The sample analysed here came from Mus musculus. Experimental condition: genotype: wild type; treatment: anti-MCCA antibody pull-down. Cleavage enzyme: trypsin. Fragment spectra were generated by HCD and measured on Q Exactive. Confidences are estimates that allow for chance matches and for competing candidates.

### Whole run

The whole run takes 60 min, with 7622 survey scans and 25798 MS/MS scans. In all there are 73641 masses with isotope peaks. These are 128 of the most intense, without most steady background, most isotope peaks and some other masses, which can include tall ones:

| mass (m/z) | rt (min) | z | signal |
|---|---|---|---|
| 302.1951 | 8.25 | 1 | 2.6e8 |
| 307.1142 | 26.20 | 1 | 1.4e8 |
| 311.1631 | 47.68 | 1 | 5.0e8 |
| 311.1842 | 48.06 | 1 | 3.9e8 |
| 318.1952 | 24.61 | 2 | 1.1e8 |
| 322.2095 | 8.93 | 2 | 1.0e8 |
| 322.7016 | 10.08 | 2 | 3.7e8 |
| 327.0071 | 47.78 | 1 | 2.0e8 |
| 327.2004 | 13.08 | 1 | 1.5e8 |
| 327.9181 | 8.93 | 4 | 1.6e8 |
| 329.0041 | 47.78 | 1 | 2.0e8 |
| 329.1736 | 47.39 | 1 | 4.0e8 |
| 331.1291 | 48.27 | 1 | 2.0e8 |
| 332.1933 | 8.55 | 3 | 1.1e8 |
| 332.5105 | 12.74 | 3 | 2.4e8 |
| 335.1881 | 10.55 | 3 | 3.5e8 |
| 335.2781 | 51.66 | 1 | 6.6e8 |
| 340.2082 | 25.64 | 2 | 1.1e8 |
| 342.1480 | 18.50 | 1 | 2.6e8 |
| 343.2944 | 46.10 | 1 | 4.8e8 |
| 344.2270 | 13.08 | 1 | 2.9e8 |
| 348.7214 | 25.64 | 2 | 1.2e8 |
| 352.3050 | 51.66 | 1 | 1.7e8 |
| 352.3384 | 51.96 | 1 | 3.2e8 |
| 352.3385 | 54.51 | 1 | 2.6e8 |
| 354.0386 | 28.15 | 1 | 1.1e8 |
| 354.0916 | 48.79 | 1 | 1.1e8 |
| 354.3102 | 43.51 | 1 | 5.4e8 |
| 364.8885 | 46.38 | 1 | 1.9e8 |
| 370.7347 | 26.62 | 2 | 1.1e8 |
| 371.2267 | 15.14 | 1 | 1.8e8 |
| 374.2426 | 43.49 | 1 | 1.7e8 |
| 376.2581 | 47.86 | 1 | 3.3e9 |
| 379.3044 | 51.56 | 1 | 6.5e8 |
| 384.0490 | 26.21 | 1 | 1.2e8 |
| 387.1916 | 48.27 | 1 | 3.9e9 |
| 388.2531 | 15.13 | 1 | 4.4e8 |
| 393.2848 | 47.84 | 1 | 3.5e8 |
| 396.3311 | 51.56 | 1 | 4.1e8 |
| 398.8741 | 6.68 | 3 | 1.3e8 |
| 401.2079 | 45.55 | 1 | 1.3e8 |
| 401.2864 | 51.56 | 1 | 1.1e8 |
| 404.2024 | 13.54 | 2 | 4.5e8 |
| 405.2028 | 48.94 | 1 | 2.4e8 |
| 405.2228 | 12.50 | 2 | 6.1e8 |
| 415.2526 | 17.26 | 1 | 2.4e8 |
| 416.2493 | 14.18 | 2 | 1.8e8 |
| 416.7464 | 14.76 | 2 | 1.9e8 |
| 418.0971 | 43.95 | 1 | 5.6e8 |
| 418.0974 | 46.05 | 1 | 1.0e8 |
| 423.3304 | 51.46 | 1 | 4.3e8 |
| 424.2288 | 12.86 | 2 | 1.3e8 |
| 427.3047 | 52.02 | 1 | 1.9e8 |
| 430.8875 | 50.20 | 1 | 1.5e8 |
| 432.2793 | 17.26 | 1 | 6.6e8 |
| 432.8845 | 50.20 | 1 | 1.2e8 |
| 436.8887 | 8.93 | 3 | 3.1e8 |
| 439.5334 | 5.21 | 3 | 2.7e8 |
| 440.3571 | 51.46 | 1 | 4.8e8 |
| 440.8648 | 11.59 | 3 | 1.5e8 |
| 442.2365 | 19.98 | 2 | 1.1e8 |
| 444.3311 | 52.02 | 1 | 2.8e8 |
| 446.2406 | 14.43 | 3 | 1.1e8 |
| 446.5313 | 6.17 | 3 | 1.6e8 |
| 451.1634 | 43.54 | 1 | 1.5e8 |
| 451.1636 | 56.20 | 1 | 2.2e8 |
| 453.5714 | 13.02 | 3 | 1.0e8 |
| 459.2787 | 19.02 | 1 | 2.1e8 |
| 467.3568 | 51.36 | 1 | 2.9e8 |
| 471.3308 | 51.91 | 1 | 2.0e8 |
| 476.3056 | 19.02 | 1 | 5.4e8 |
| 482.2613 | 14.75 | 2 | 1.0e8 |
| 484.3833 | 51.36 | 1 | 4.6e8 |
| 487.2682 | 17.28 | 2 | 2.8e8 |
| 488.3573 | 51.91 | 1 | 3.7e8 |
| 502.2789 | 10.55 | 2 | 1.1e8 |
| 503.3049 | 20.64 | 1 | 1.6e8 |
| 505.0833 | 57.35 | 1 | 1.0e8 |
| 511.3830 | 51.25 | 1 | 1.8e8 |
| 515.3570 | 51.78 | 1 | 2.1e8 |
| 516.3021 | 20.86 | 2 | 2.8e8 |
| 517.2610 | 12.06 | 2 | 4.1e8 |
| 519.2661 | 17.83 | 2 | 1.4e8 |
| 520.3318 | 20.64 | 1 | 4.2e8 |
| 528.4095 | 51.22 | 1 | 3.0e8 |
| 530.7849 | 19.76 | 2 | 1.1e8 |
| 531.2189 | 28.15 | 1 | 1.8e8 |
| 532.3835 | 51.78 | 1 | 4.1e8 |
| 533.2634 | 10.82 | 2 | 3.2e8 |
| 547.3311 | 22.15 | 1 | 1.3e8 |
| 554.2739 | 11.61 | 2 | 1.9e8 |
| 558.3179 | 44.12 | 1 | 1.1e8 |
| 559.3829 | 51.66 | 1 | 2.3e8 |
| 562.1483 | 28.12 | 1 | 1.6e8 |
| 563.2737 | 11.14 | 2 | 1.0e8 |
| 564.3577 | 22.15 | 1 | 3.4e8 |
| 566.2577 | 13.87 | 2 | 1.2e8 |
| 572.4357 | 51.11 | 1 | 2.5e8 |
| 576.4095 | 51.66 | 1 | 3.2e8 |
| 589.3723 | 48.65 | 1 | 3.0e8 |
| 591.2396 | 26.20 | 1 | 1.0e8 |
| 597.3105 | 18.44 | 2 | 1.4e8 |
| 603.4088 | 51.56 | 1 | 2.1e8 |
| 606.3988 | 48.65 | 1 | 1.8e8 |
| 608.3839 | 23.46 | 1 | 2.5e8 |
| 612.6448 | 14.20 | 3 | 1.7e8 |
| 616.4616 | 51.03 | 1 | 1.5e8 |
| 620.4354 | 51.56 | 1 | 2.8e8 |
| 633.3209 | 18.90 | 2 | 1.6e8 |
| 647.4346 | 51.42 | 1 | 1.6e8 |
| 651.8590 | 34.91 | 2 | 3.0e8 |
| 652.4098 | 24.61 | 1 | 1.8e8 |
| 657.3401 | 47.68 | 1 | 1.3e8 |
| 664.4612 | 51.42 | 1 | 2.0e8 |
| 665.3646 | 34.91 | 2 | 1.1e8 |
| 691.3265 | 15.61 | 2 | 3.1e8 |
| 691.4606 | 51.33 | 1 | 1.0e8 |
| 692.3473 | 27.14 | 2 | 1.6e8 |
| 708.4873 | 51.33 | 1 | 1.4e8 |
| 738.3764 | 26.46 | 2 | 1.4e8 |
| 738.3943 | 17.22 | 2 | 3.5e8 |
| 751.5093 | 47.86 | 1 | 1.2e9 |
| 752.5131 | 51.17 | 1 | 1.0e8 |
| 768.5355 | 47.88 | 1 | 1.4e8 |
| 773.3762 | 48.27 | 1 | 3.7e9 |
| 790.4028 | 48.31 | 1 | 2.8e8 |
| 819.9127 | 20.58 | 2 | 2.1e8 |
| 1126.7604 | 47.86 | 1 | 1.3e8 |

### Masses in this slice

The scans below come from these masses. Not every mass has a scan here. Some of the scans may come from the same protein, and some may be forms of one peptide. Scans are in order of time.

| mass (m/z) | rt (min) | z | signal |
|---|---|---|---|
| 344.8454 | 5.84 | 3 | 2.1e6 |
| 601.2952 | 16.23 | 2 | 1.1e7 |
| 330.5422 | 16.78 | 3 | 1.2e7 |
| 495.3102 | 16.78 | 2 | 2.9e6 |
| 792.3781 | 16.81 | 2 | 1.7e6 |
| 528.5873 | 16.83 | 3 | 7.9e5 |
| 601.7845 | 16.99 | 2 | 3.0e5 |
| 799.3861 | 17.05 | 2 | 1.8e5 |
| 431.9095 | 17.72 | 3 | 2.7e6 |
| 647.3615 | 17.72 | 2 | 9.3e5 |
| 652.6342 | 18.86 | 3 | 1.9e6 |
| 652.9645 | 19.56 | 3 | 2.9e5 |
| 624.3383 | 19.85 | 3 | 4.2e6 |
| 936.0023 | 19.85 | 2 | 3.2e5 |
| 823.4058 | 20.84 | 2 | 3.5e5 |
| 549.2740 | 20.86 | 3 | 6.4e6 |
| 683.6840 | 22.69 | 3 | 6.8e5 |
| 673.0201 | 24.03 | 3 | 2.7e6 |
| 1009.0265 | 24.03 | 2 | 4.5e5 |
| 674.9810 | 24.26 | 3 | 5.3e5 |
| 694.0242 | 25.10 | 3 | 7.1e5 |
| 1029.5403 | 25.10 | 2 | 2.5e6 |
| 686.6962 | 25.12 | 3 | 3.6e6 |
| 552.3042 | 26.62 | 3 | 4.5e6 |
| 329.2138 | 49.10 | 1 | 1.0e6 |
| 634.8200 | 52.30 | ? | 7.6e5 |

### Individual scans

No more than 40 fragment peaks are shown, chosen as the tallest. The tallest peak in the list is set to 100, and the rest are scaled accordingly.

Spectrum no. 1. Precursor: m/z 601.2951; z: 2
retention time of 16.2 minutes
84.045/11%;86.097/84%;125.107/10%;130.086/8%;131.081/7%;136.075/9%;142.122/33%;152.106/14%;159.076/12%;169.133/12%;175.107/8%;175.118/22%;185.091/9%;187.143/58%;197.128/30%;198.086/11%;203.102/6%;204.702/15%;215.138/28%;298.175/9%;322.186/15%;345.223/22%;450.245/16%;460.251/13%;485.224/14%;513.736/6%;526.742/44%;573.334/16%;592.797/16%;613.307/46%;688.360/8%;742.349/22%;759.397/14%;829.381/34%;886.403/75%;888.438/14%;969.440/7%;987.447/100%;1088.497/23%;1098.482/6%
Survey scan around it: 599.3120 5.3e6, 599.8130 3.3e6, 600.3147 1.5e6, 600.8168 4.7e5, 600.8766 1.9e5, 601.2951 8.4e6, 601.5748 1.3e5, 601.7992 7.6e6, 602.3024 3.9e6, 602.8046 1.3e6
Matched peaks:
m/z 175.118: y1 +R
m/z 322.186: y2 +F
m/z 450.245: y3 +Q
m/z 613.307: y4 +Y
m/z 742.349: y5 +E
m/z 829.381: y6 +S
m/z 886.403: y7 +G
m/z 987.447: y8 +T
m/z 1088.497: y9 +T
m/z 215.138: b2 +LT
m/z 969.440: y8-H2O
m/z 485.224: y8-H2O^2+
m/z 197.128: b2-H2O
m/z 298.175: b3-H2O
m/z 187.143: a2
m/z 131.081: internal-TG-CO
m/z 159.076: internal-TG
m/z 175.107: internal-TT-CO
m/z 185.091: internal-TT-H2O
m/z 203.102: internal-TT
m/z 84.045: imm. E-H2O
m/z 86.097: imm. L/I
m/z 136.075: imm. Y
Possible peptides:
1. LTTGSEYQFR: almost certain, 99%
From: Titin (Ttn, A2ASS6)

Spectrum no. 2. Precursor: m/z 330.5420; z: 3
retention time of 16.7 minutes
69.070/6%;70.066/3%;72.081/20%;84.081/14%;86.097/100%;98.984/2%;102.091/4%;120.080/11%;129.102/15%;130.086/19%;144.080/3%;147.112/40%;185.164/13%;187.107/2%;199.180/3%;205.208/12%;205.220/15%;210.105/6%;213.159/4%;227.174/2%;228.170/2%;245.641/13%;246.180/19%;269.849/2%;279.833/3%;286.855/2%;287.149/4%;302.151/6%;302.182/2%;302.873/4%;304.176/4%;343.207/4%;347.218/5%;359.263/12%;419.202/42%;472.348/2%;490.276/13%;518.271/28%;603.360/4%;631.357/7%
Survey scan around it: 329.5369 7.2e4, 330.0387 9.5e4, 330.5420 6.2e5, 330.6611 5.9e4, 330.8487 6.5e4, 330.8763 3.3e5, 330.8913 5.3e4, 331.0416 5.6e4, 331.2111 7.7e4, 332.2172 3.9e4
Matched peaks:
m/z 147.112: y1 +K
m/z 246.180: y2 +V
m/z 359.263: y3 +I
m/z 472.348: y4 +I
m/z 304.176: b2 +FR
m/z 419.202: b3 +D
m/z 210.105: b3^2+
m/z 518.271: b4 +V
m/z 631.357: b5 +I
m/z 129.102: y1-H2O
m/z 130.086: y1-NH3
m/z 228.170: y2-H2O
m/z 287.149: b2-NH3
m/z 144.080: b2-NH3^2+
m/z 490.276: a4
m/z 603.360: a5
m/z 185.164: internal-VI-CO
m/z 199.180: internal-II-CO
m/z 213.159: internal-VI
m/z 227.174: internal-II
m/z 72.081: imm. V
m/z 84.081: imm. K-NH3
m/z 86.097: imm. L/I
m/z 120.080: imm. F
Possible peptides:
1. FRDVIIVK: almost certain, 99%
From: Titin (Ttn, A2ASS6)

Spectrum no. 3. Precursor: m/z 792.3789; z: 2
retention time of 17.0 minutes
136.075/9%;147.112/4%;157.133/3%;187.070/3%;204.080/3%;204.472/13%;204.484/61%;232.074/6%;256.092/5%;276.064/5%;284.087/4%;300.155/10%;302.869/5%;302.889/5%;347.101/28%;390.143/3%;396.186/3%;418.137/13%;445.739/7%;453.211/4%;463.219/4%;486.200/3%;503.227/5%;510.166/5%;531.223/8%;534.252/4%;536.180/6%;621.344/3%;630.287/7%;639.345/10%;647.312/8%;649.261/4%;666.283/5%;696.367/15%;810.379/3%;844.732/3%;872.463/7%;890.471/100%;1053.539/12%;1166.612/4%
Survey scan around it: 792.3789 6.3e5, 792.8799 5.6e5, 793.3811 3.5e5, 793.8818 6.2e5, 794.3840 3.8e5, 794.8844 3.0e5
Matched peaks:
m/z 147.112: y1 +K
m/z 639.345: y6
m/z 696.367: y7 +G
m/z 890.471: y9 +PP
m/z 445.739: y9^2+
m/z 1053.539: y10 +Y
m/z 1166.612: y11 +L
m/z 232.074: b2 +AC[Carbamidomethyl]
m/z 347.101: b3 +D
m/z 418.137: b4 +A
m/z 531.223: b5 +L
m/z 872.463: y9-H2O
m/z 204.080: a2
m/z 390.143: a4
m/z 503.227: a5
m/z 187.070: internal-DA
m/z 276.064: internal-C[Carbamidomethyl]D
m/z 300.155: internal-DAL
m/z 396.186: internal-PPSN
m/z 463.219: internal-DALY
m/z 136.075: imm. Y
Possible peptides:
1. AC[Carbamidomethyl]DALYPPGPPSNPK: almost certain, 99%
From: Titin (Ttn, A2ASS6)

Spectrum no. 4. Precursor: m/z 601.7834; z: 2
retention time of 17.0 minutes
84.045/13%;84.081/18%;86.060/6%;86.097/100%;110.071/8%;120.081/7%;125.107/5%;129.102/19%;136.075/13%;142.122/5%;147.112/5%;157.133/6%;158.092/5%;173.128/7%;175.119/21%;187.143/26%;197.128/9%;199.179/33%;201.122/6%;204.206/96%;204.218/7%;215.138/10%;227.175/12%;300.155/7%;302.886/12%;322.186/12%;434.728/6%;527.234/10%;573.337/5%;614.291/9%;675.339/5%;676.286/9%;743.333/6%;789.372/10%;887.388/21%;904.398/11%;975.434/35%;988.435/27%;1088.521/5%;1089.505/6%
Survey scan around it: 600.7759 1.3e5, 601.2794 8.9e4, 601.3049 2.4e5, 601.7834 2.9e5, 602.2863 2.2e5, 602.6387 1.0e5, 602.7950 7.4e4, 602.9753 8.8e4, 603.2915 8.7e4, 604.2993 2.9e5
Compared with scan 1, this peptide measures about 0.98 Da heavier. The peaks in common include scan 1's b2, y1 and y2. Moved by the same mass: scan 1's y4 to 614.291, y5 to 743.333, y7 to 887.388, y8 to 988.435.
Matched peaks:
m/z 175.119: y1 +R
m/z 322.186: y2 +F
m/z 614.291: y4 +YQ[Deamidated]
m/z 743.333: y5 +E
m/z 887.388: y7 +GS
m/z 988.435: y8 +T
m/z 215.138: b2 +LT
m/z 158.092: y1-NH3
m/z 197.128: b2-H2O
m/z 187.143: a2
m/z 84.045: imm. E-H2O
m/z 86.097: imm. L/I
m/z 120.081: imm. F
m/z 136.075: imm. Y
Possible peptides:
1. LTTGSEYQ[Deamidated]FR: almost certain, 98%
From: Titin (Ttn, A2ASS6)

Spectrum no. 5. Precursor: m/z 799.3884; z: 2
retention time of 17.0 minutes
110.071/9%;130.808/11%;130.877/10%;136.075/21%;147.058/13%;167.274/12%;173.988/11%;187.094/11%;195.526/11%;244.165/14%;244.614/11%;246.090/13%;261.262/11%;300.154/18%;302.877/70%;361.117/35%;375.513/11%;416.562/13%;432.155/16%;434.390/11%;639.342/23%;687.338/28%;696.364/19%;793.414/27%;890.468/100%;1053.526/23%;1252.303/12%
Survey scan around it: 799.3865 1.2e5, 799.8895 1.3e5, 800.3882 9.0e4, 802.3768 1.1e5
Compared with scan 3, the neutral mass is about 14.02 Da heavier. The peaks in common include scan 3's y6, y7, y9 and y10. Moved by the same mass: that scan's b2 to 246.090, b3 to 361.117, b4 to 432.155.
Matched peaks:
m/z 244.165: y2 +PK
m/z 639.342: y6
m/z 696.364: y7 +G
m/z 793.414: y8 +P
m/z 890.468: y9 +P
m/z 1053.526: y10 +Y
m/z 246.090: b2 +AC[Propionamide]
m/z 361.117: b3 +D
m/z 432.155: b4 +A
m/z 300.154: internal-DAL
m/z 136.075: imm. Y
Possible peptides:
1. AC[Propionamide]DALYPPGPPSNPK: more likely than not, 75%
2. anything else: less likely, 25%
From: Titin (Ttn, A2ASS6), if the peptide is right

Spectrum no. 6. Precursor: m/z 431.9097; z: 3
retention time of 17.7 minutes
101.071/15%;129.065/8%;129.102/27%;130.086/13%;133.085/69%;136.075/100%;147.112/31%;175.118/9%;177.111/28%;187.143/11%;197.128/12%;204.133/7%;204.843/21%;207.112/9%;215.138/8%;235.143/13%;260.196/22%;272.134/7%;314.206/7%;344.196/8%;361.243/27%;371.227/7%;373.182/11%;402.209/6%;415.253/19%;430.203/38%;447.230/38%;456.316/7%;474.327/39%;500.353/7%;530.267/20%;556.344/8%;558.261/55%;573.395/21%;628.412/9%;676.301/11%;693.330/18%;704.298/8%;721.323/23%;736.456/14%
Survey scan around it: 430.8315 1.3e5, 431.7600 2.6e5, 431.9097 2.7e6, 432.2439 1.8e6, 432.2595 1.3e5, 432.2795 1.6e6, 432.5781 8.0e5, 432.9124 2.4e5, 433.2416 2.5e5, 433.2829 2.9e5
Matched peaks:
m/z 147.112: y1 +K
m/z 260.196: y2 +L
m/z 361.243: y3 +T
m/z 474.327: y4 +L
m/z 573.395: y5 +V
m/z 736.456: y6 +Y
m/z 272.134: b2 +RD
m/z 373.182: b3 +T
m/z 430.203: b4 +G
m/z 558.261: b5 +Q
m/z 721.323: b6 +Y
m/z 129.102: y1-H2O
m/z 130.086: y1-NH3
m/z 456.316: y4-H2O
m/z 704.298: b6-NH3
m/z 402.209: a4
m/z 530.267: a5
m/z 693.330: a6
m/z 187.143: internal-LT-CO
m/z 197.128: internal-LT-H2O
m/z 215.138: internal-LT
m/z 314.206: internal-VLT
m/z 101.071: imm. Q
m/z 136.075: imm. Y
Possible peptides:
1. RDTGQYVLTLK: almost certain, 99%
From: Titin (Ttn, A2ASS6)

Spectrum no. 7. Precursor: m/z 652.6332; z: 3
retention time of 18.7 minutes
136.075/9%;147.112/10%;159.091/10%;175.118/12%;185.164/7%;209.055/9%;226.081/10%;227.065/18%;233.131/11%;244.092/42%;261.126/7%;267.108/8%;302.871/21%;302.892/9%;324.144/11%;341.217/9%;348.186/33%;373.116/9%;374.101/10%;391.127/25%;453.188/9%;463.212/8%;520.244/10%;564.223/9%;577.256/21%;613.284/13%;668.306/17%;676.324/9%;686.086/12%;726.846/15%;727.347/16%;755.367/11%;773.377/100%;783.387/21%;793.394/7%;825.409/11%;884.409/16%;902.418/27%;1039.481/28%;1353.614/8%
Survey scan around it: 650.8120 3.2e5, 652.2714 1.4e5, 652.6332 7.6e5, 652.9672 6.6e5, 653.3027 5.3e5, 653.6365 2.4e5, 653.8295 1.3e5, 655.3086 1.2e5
Matched peaks:
m/z 147.112: y1 +K
m/z 348.186: y4 +GGS
m/z 463.212: y5 +D
m/z 577.256: y6 +N
m/z 676.324: y7 +V
m/z 773.377: y8 +P
m/z 902.418: y9 +E
m/z 1039.481: y10 +H
m/z 520.244: y10^2+
m/z 613.284: y11^2+ +W
m/z 1353.614: y12 +Q
m/z 726.846: y13^2+ +V
m/z 783.387: y14^2+ +L
m/z 244.092: b2 +DQ
m/z 391.127: b3 +M[Oxidation]
m/z 755.367: y8-H2O
m/z 884.409: y9-H2O
m/z 668.306: y12-H2O^2+
m/z 226.081: b2-H2O
m/z 227.065: b2-NH3
m/z 373.116: b3-H2O
m/z 374.101: b3-NH3
m/z 233.131: internal-M[Oxidation]L-CO
m/z 261.126: internal-M[Oxidation]L
m/z 267.108: internal-HE
m/z 324.144: internal-WH
m/z 341.217: internal-LVQ
m/z 453.188: internal-WHE
m/z 159.091: imm. W
m/z 727.347: y13^2+ isotope
Possible peptides:
1. DQM[Oxidation]LVQWHEPVNDGGSK: almost certain, 99%
From: Titin (Ttn, A2ASS6)

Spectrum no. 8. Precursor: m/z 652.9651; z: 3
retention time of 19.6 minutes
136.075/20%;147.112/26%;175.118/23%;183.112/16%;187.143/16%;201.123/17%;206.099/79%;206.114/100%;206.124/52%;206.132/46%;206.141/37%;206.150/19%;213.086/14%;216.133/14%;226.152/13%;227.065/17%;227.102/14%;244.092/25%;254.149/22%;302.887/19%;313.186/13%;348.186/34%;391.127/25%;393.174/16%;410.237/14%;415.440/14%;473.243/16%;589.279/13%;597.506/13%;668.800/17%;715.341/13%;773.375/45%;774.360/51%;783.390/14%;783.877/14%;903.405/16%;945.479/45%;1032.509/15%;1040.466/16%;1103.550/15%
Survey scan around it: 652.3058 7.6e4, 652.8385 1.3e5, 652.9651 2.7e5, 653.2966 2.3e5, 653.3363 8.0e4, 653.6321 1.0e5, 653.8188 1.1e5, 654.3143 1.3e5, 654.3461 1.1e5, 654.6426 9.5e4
Compared with scan 7, the neutral mass is about 1.00 Da heavier. Shared peaks include that scan's b2, b3, y1 and y4. Shifted by that mass, divided by the ion's charge: that scan's y8 to 774.360, y9 to 903.405, y10 to 1040.466, y14^2+ to 783.877.
Matched peaks:
m/z 147.112: y1 +K
m/z 348.186: y4 +GGS
m/z 774.360: y8
m/z 903.405: y9 +E
m/z 1040.466: y10 +H
m/z 783.877: y14^2+
m/z 244.092: b2 +DQ
m/z 391.127: b3 +M[Oxidation]
m/z 216.133: y2-H2O
m/z 668.800: y12-H2O^2+
m/z 227.065: b2-NH3
Possible peptides:
1. DQM[Oxidation]LVQWHEPVN[Deamidated]DGGSK: more likely than not, 80%
2. anything else: less likely, 20%
From: Titin (Ttn, A2ASS6), if the peptide is right

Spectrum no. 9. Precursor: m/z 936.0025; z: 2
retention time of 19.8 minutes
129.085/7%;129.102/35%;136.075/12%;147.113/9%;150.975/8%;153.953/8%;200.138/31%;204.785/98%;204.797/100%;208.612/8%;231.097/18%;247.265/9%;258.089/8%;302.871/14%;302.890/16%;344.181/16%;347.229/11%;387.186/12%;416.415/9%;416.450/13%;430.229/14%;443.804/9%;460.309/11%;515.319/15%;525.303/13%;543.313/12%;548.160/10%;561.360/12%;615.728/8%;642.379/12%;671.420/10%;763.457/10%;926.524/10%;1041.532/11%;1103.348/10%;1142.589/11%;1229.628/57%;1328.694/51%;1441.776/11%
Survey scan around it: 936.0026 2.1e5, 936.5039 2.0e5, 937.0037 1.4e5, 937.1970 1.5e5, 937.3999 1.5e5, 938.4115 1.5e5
Matched peaks:
m/z 147.113: y1 +K
m/z 347.229: y3 +TV
m/z 460.309: y4 +L
m/z 561.360: y5 +T
m/z 763.457: y7 +TT
m/z 926.524: y8 +Y
m/z 1041.532: y9 +D
m/z 1142.589: y10 +T
m/z 1229.628: y11 +S
m/z 1328.694: y12 +V
m/z 1441.776: y13 +I
m/z 200.138: b2 +AK
m/z 430.229: b4 +TE
m/z 543.313: b5 +I
m/z 642.379: b6 +V
m/z 129.102: y1-H2O
m/z 525.303: b5-H2O
m/z 515.319: a5
m/z 231.097: internal-TE
m/z 344.181: internal-TEI
m/z 136.075: imm. Y
Possible peptides:
1. AKTEIVSTDYTTTLTVK: almost certain, 99%
From: Titin (Ttn, A2ASS6)

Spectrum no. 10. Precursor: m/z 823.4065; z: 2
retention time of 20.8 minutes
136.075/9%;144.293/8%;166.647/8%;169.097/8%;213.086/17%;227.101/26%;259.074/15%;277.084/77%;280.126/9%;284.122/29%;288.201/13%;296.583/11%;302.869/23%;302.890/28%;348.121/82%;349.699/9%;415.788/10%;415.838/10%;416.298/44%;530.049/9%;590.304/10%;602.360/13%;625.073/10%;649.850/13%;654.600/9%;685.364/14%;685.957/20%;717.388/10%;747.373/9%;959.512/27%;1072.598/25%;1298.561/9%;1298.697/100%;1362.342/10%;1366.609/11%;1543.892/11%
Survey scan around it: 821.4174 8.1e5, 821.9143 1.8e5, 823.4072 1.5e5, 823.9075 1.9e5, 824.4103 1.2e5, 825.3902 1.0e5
Matched peaks:
m/z 416.298: y3 +LRK
m/z 602.360: y5 +AD
m/z 717.388: y6 +D
m/z 959.512: y8 +EL
m/z 1072.598: y9 +I
m/z 1298.697: y11 +PE
m/z 649.850: y11^2+
m/z 685.364: y12^2+ +A
m/z 277.084: b2 +M[Oxidation]E
m/z 348.121: b3 +A
m/z 213.086: b2-CH4SO
m/z 259.074: b2-H2O
m/z 284.122: b3-CH4SO
m/z 169.097: internal-AP
m/z 227.101: internal-PE
Possible peptides:
1. M[Oxidation]EAPEIELDADLRK: almost certain, 99%
From: Titin (Ttn, A2ASS6)

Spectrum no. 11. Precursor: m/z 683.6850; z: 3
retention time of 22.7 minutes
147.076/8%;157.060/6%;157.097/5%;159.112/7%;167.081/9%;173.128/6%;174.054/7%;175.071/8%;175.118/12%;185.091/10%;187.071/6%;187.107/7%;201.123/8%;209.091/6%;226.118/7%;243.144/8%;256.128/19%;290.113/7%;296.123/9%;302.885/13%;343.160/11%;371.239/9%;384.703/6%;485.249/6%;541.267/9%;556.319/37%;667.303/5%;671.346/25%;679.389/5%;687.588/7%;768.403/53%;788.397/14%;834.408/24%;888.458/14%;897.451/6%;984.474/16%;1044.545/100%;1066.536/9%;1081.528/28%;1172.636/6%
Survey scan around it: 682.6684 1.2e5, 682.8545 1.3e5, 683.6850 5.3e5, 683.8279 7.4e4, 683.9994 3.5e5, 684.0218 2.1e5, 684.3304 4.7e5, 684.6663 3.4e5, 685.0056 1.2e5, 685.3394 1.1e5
Matched peaks:
m/z 175.118: y1 +R
m/z 371.239: y3 +PV
m/z 556.319: y6 +GGA
m/z 671.346: y7 +D
m/z 834.408: y8 +Y
m/z 1044.545: y10 +PI
m/z 1172.636: y11 +K
m/z 788.397: y14^2+ +AW[Dioxidation]N
m/z 888.458: y16^2+ +SL
m/z 175.071: b2 +SS
m/z 157.060: b2-H2O
m/z 256.128: b3-H2O
m/z 343.160: b4-H2O
m/z 147.076: a2
m/z 159.112: internal-SV-CO
m/z 173.128: internal-SL-CO
m/z 187.107: internal-SV
m/z 201.123: internal-SL
m/z 226.118: internal-GAP
m/z 243.144: internal-NK
m/z 290.113: internal-AW[Dioxidation]
Possible peptides:
1. SSVSLAW[Dioxidation]NKPIYDGGAPVR: highly likely, 85%
2. anything else: less likely, 15%
From: Titin (Ttn, A2ASS6)

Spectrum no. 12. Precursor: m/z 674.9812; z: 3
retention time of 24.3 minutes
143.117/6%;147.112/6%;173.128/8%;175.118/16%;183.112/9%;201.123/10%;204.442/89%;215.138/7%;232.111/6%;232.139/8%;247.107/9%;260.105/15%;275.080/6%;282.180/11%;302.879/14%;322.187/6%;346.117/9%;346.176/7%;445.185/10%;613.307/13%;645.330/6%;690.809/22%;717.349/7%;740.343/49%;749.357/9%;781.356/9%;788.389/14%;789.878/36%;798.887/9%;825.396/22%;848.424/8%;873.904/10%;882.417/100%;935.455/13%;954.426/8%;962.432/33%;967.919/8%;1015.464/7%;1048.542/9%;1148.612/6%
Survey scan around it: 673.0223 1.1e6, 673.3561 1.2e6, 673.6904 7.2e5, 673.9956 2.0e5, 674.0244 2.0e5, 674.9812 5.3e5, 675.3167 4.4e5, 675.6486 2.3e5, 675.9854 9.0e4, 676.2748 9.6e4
Matched peaks:
m/z 175.118: y1 +R
m/z 322.187: y2 +F
m/z 613.307: y4 +YQ
m/z 690.809: y12^2+
m/z 740.343: y13^2+ +V
m/z 789.878: y14^2+ +V
m/z 825.396: y15^2+ +A
m/z 882.417: y16^2+ +N
m/z 962.432: y17^2+ +C[Carbamidomethyl]
m/z 260.105: b2 +VC[Carbamidomethyl]
m/z 445.185: b4 +NA
m/z 873.904: y16-NH3^2+
m/z 232.111: a2
m/z 173.128: internal-LS-CO
m/z 183.112: internal-LS-H2O
m/z 201.123: internal-LS
m/z 275.080: internal-C[Carbamidomethyl]N
m/z 346.117: internal-C[Carbamidomethyl]NA
Possible peptides:
1. VC[Carbamidomethyl]NAVVSGLSSGQEYQFR, carrying a sodium ion in place of a proton (+21.982 Da) at an undetermined site: highly likely, 90%
From: Titin (Ttn, A2ASS6)

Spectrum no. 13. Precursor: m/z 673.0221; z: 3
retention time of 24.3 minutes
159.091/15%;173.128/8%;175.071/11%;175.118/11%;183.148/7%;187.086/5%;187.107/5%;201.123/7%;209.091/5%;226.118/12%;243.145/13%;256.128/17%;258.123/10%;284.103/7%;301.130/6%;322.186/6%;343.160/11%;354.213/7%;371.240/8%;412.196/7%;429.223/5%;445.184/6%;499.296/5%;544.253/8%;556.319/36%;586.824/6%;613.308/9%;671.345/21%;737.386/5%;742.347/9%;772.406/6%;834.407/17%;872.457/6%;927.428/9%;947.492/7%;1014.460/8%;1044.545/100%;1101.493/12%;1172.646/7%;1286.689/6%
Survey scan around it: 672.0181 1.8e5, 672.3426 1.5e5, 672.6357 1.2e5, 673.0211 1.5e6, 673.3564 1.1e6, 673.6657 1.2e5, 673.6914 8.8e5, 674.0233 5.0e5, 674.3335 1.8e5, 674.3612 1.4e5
Relative to scan 11, the neutral mass is about 31.99 Da lighter. The peaks in common include that scan's b2, y1, y3, y6, y7, y8, y10 and y11. Moved by the same mass, divided by the ion's charge: that scan's y14^2+ to 772.406, y16^2+ to 872.457.
Matched peaks:
m/z 175.118: y1 +R
m/z 371.240: y3 +PV
m/z 499.296: y5 +GA
m/z 556.319: y6 +G
m/z 671.345: y7 +D
m/z 834.407: y8 +Y
m/z 947.492: y9 +I
m/z 1044.545: y10 +P
m/z 1172.646: y11 +K
m/z 586.824: y11^2+
m/z 1286.689: y12 +N
m/z 772.406: y14^2+ +AW
m/z 872.457: y16^2+ +SL
m/z 175.071: b2 +SS
m/z 354.213: y3-NH3
m/z 256.128: b3-H2O
m/z 343.160: b4-H2O
m/z 173.128: internal-SL-CO
m/z 187.107: internal-SV
m/z 201.123: internal-SL
m/z 226.118: internal-GAP
m/z 243.145: internal-NK
m/z 258.123: internal-AW
m/z 301.130: internal-WN
m/z 429.223: internal-WNK
m/z 159.091: imm. W
Possible peptides:
1. SSVSLAWNKPIYDGGAPVR: almost certain, 99%
From: Titin (Ttn, A2ASS6)

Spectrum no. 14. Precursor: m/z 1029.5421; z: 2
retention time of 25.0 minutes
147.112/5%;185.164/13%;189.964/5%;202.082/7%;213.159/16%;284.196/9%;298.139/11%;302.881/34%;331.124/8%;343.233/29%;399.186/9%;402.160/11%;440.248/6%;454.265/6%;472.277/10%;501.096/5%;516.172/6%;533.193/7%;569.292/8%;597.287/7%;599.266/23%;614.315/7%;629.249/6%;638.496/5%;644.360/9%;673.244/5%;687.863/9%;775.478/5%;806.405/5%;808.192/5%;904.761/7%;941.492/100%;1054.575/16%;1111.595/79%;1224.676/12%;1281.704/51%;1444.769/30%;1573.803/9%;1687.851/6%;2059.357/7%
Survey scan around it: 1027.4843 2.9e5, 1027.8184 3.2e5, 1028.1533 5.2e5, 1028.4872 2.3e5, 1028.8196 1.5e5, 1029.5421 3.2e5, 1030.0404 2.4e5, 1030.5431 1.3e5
Matched peaks:
m/z 147.112: y1 +K
m/z 343.233: y3 +PV
m/z 472.277: y4 +E
m/z 644.360: y6 +TA
m/z 941.492: y9 +PAE
m/z 1054.575: y10 +L
m/z 1111.595: y11 +G
m/z 1224.676: y12 +I
m/z 1281.704: y13 +G
m/z 1444.769: y14 +Y
m/z 1573.803: y15 +E
m/z 1687.851: y16 +N
m/z 213.159: b2 +VL
m/z 284.196: b3 +A
m/z 614.315: b6 +SNE
m/z 454.265: y4-H2O
m/z 597.287: b6-NH3
m/z 185.164: a2
m/z 202.082: internal-SN
m/z 298.139: internal-PAE
m/z 331.124: internal-SNE
m/z 399.186: internal-PAET
m/z 402.160: internal-ASNE
m/z 599.266: internal-PAETAE
Possible peptides:
1. VLASNEYGIGLPAETAEPVK: almost certain, 99%
From: Titin (Ttn, A2ASS6)

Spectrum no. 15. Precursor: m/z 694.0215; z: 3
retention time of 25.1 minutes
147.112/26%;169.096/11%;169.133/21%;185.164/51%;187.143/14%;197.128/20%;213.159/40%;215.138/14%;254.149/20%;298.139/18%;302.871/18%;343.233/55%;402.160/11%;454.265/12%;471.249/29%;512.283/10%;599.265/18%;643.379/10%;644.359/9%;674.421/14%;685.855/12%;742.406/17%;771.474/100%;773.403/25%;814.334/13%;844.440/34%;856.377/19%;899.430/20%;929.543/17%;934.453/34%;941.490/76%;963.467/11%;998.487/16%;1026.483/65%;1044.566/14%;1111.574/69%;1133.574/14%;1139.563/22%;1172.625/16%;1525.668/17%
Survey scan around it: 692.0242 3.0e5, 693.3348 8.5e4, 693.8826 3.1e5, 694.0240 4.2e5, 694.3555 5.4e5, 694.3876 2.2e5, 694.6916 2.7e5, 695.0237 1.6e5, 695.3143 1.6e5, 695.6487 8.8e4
Matched peaks:
m/z 147.112: y1 +K
m/z 343.233: y3 +PV
m/z 644.359: y6 +TAE
m/z 773.403: y7 +E
m/z 844.440: y8 +A
m/z 941.490: y9 +P
m/z 471.249: y9^2+
m/z 934.453: y18^2+
m/z 213.159: b2 +VL
m/z 856.377: b8
m/z 1026.483: b10 +IG
m/z 1139.563: b11 +L
m/z 454.265: y4-H2O
m/z 185.164: a2
m/z 998.487: a10
m/z 1111.574: a11
m/z 169.096: internal-PA
m/z 169.133: internal-PV-CO
m/z 197.128: internal-PV
m/z 298.139: internal-PAE
m/z 599.265: internal-PAETAE
Possible peptides:
1. VLASNEYGIGLPAETAEPVK plus a sodium ion in place of a proton (+21.982 Da), site not determined: about even, 40%
2. anything else: about even, 60%
From: Titin (Ttn, A2ASS6), if the peptide is right

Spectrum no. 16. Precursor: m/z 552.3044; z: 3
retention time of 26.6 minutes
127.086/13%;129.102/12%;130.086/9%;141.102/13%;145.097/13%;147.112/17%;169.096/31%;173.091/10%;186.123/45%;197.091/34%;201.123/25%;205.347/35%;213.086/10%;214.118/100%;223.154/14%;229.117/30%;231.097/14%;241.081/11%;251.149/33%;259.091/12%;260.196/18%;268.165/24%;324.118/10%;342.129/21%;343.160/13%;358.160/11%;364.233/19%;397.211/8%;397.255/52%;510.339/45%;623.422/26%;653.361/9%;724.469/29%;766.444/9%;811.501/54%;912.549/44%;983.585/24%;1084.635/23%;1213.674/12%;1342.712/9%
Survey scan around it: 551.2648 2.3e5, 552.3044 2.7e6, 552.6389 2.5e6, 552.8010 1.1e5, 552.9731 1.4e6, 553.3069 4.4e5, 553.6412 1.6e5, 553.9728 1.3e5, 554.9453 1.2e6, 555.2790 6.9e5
Matched peaks:
m/z 147.112: y1 +K
m/z 260.196: y2 +I
m/z 397.255: y3 +H
m/z 510.339: y4 +L
m/z 623.422: y5 +I
m/z 724.469: y6 +T
m/z 811.501: y7 +S
m/z 912.549: y8 +T
m/z 983.585: y9 +A
m/z 1084.635: y10 +T
m/z 1213.674: y11 +E
m/z 1342.712: y12 +E
m/z 214.118: b2 +VN
m/z 129.102: y1-H2O
m/z 130.086: y1-NH3
m/z 197.091: b2-NH3
m/z 186.123: a2
m/z 145.097: internal-TA-CO
m/z 173.091: internal-TA
m/z 201.123: internal-VE-CO
m/z 213.086: internal-ET-H2O
m/z 223.154: internal-LH-CO
m/z 229.117: internal-VE
m/z 231.097: internal-ET
m/z 241.081: internal-EE-H2O
m/z 251.149: internal-LH
m/z 259.091: internal-EE
m/z 343.160: internal-NVE
m/z 358.160: internal-VEE
m/z 364.233: internal-ILH
Possible peptides:
1. VNVEETATSTILHIK: almost certain, 99%
From: Titin (Ttn, A2ASS6)

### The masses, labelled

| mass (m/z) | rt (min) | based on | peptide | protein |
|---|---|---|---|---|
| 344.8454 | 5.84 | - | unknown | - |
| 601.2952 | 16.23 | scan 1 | LTTGSEYQFR | Ttn |
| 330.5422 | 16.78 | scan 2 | FRDVIIVK | Ttn |
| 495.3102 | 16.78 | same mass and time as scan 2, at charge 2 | FRDVIIVK | Ttn |
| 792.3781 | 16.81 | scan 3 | AC[Carbamidomethyl]DALYPPGPPSNPK | Ttn |
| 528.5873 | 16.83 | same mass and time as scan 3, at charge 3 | AC[Carbamidomethyl]DALYPPGPPSNPK | Ttn |
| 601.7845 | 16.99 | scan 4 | LTTGSEYQ[Deamidated]FR | Ttn |
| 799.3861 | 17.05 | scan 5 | AC[Propionamide]DALYPPGPPSNPK (uncertain) | Ttn, if the peptide is right |
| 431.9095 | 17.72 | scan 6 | RDTGQYVLTLK | Ttn |
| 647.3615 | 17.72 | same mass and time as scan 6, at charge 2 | RDTGQYVLTLK | Ttn |
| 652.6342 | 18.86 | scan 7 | DQM[Oxidation]LVQWHEPVNDGGSK | Ttn |
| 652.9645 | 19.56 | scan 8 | DQM[Oxidation]LVQWHEPVN[Deamidated]DGGSK (uncertain) | Ttn, if the peptide is right |
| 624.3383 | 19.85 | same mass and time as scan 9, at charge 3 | AKTEIVSTDYTTTLTVK | Ttn |
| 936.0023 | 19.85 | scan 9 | AKTEIVSTDYTTTLTVK | Ttn |
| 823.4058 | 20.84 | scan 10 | M[Oxidation]EAPEIELDADLRK | Ttn |
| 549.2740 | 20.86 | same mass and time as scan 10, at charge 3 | M[Oxidation]EAPEIELDADLRK | Ttn |
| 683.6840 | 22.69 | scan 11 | SSVSLAW[Dioxidation]NKPIYDGGAPVR | Ttn |
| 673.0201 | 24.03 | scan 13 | SSVSLAWNKPIYDGGAPVR | Ttn |
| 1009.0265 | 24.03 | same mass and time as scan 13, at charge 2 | SSVSLAWNKPIYDGGAPVR | Ttn |
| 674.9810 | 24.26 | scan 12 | VC[Carbamidomethyl]NAVVSGLSSGQEYQFR plus a sodium ion in place of a proton (+21.982 Da), site not determined | Ttn |
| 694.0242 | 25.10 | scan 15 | VLASNEYGIGLPAETAEPVK, carrying a sodium ion in place of a proton (+21.982 Da) at an undetermined site (only a guess) | Ttn, if the peptide is right |
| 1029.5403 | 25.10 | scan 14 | VLASNEYGIGLPAETAEPVK | Ttn |
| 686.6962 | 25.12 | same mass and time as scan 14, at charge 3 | VLASNEYGIGLPAETAEPVK | Ttn |
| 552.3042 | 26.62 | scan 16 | VNVEETATSTILHIK | Ttn |
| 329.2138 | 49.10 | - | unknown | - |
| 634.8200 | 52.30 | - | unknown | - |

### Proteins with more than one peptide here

- Scans 1, 2, 3, 4, 6, 7, 9, 10, 11, 12, 13, 14 and 16: 11 peptides of Titin (Ttn, A2ASS6). These scans cover residues 26056-26073, 26147-26161, 26308-26324, 26785-26799, 26806-26824, 26891-26904, 27061-27080, 27340-27349, 27584-27591, 27623-27639 and 27644-27654 of its 35213 residues. Scans 5, 8 and 15 may belong here too.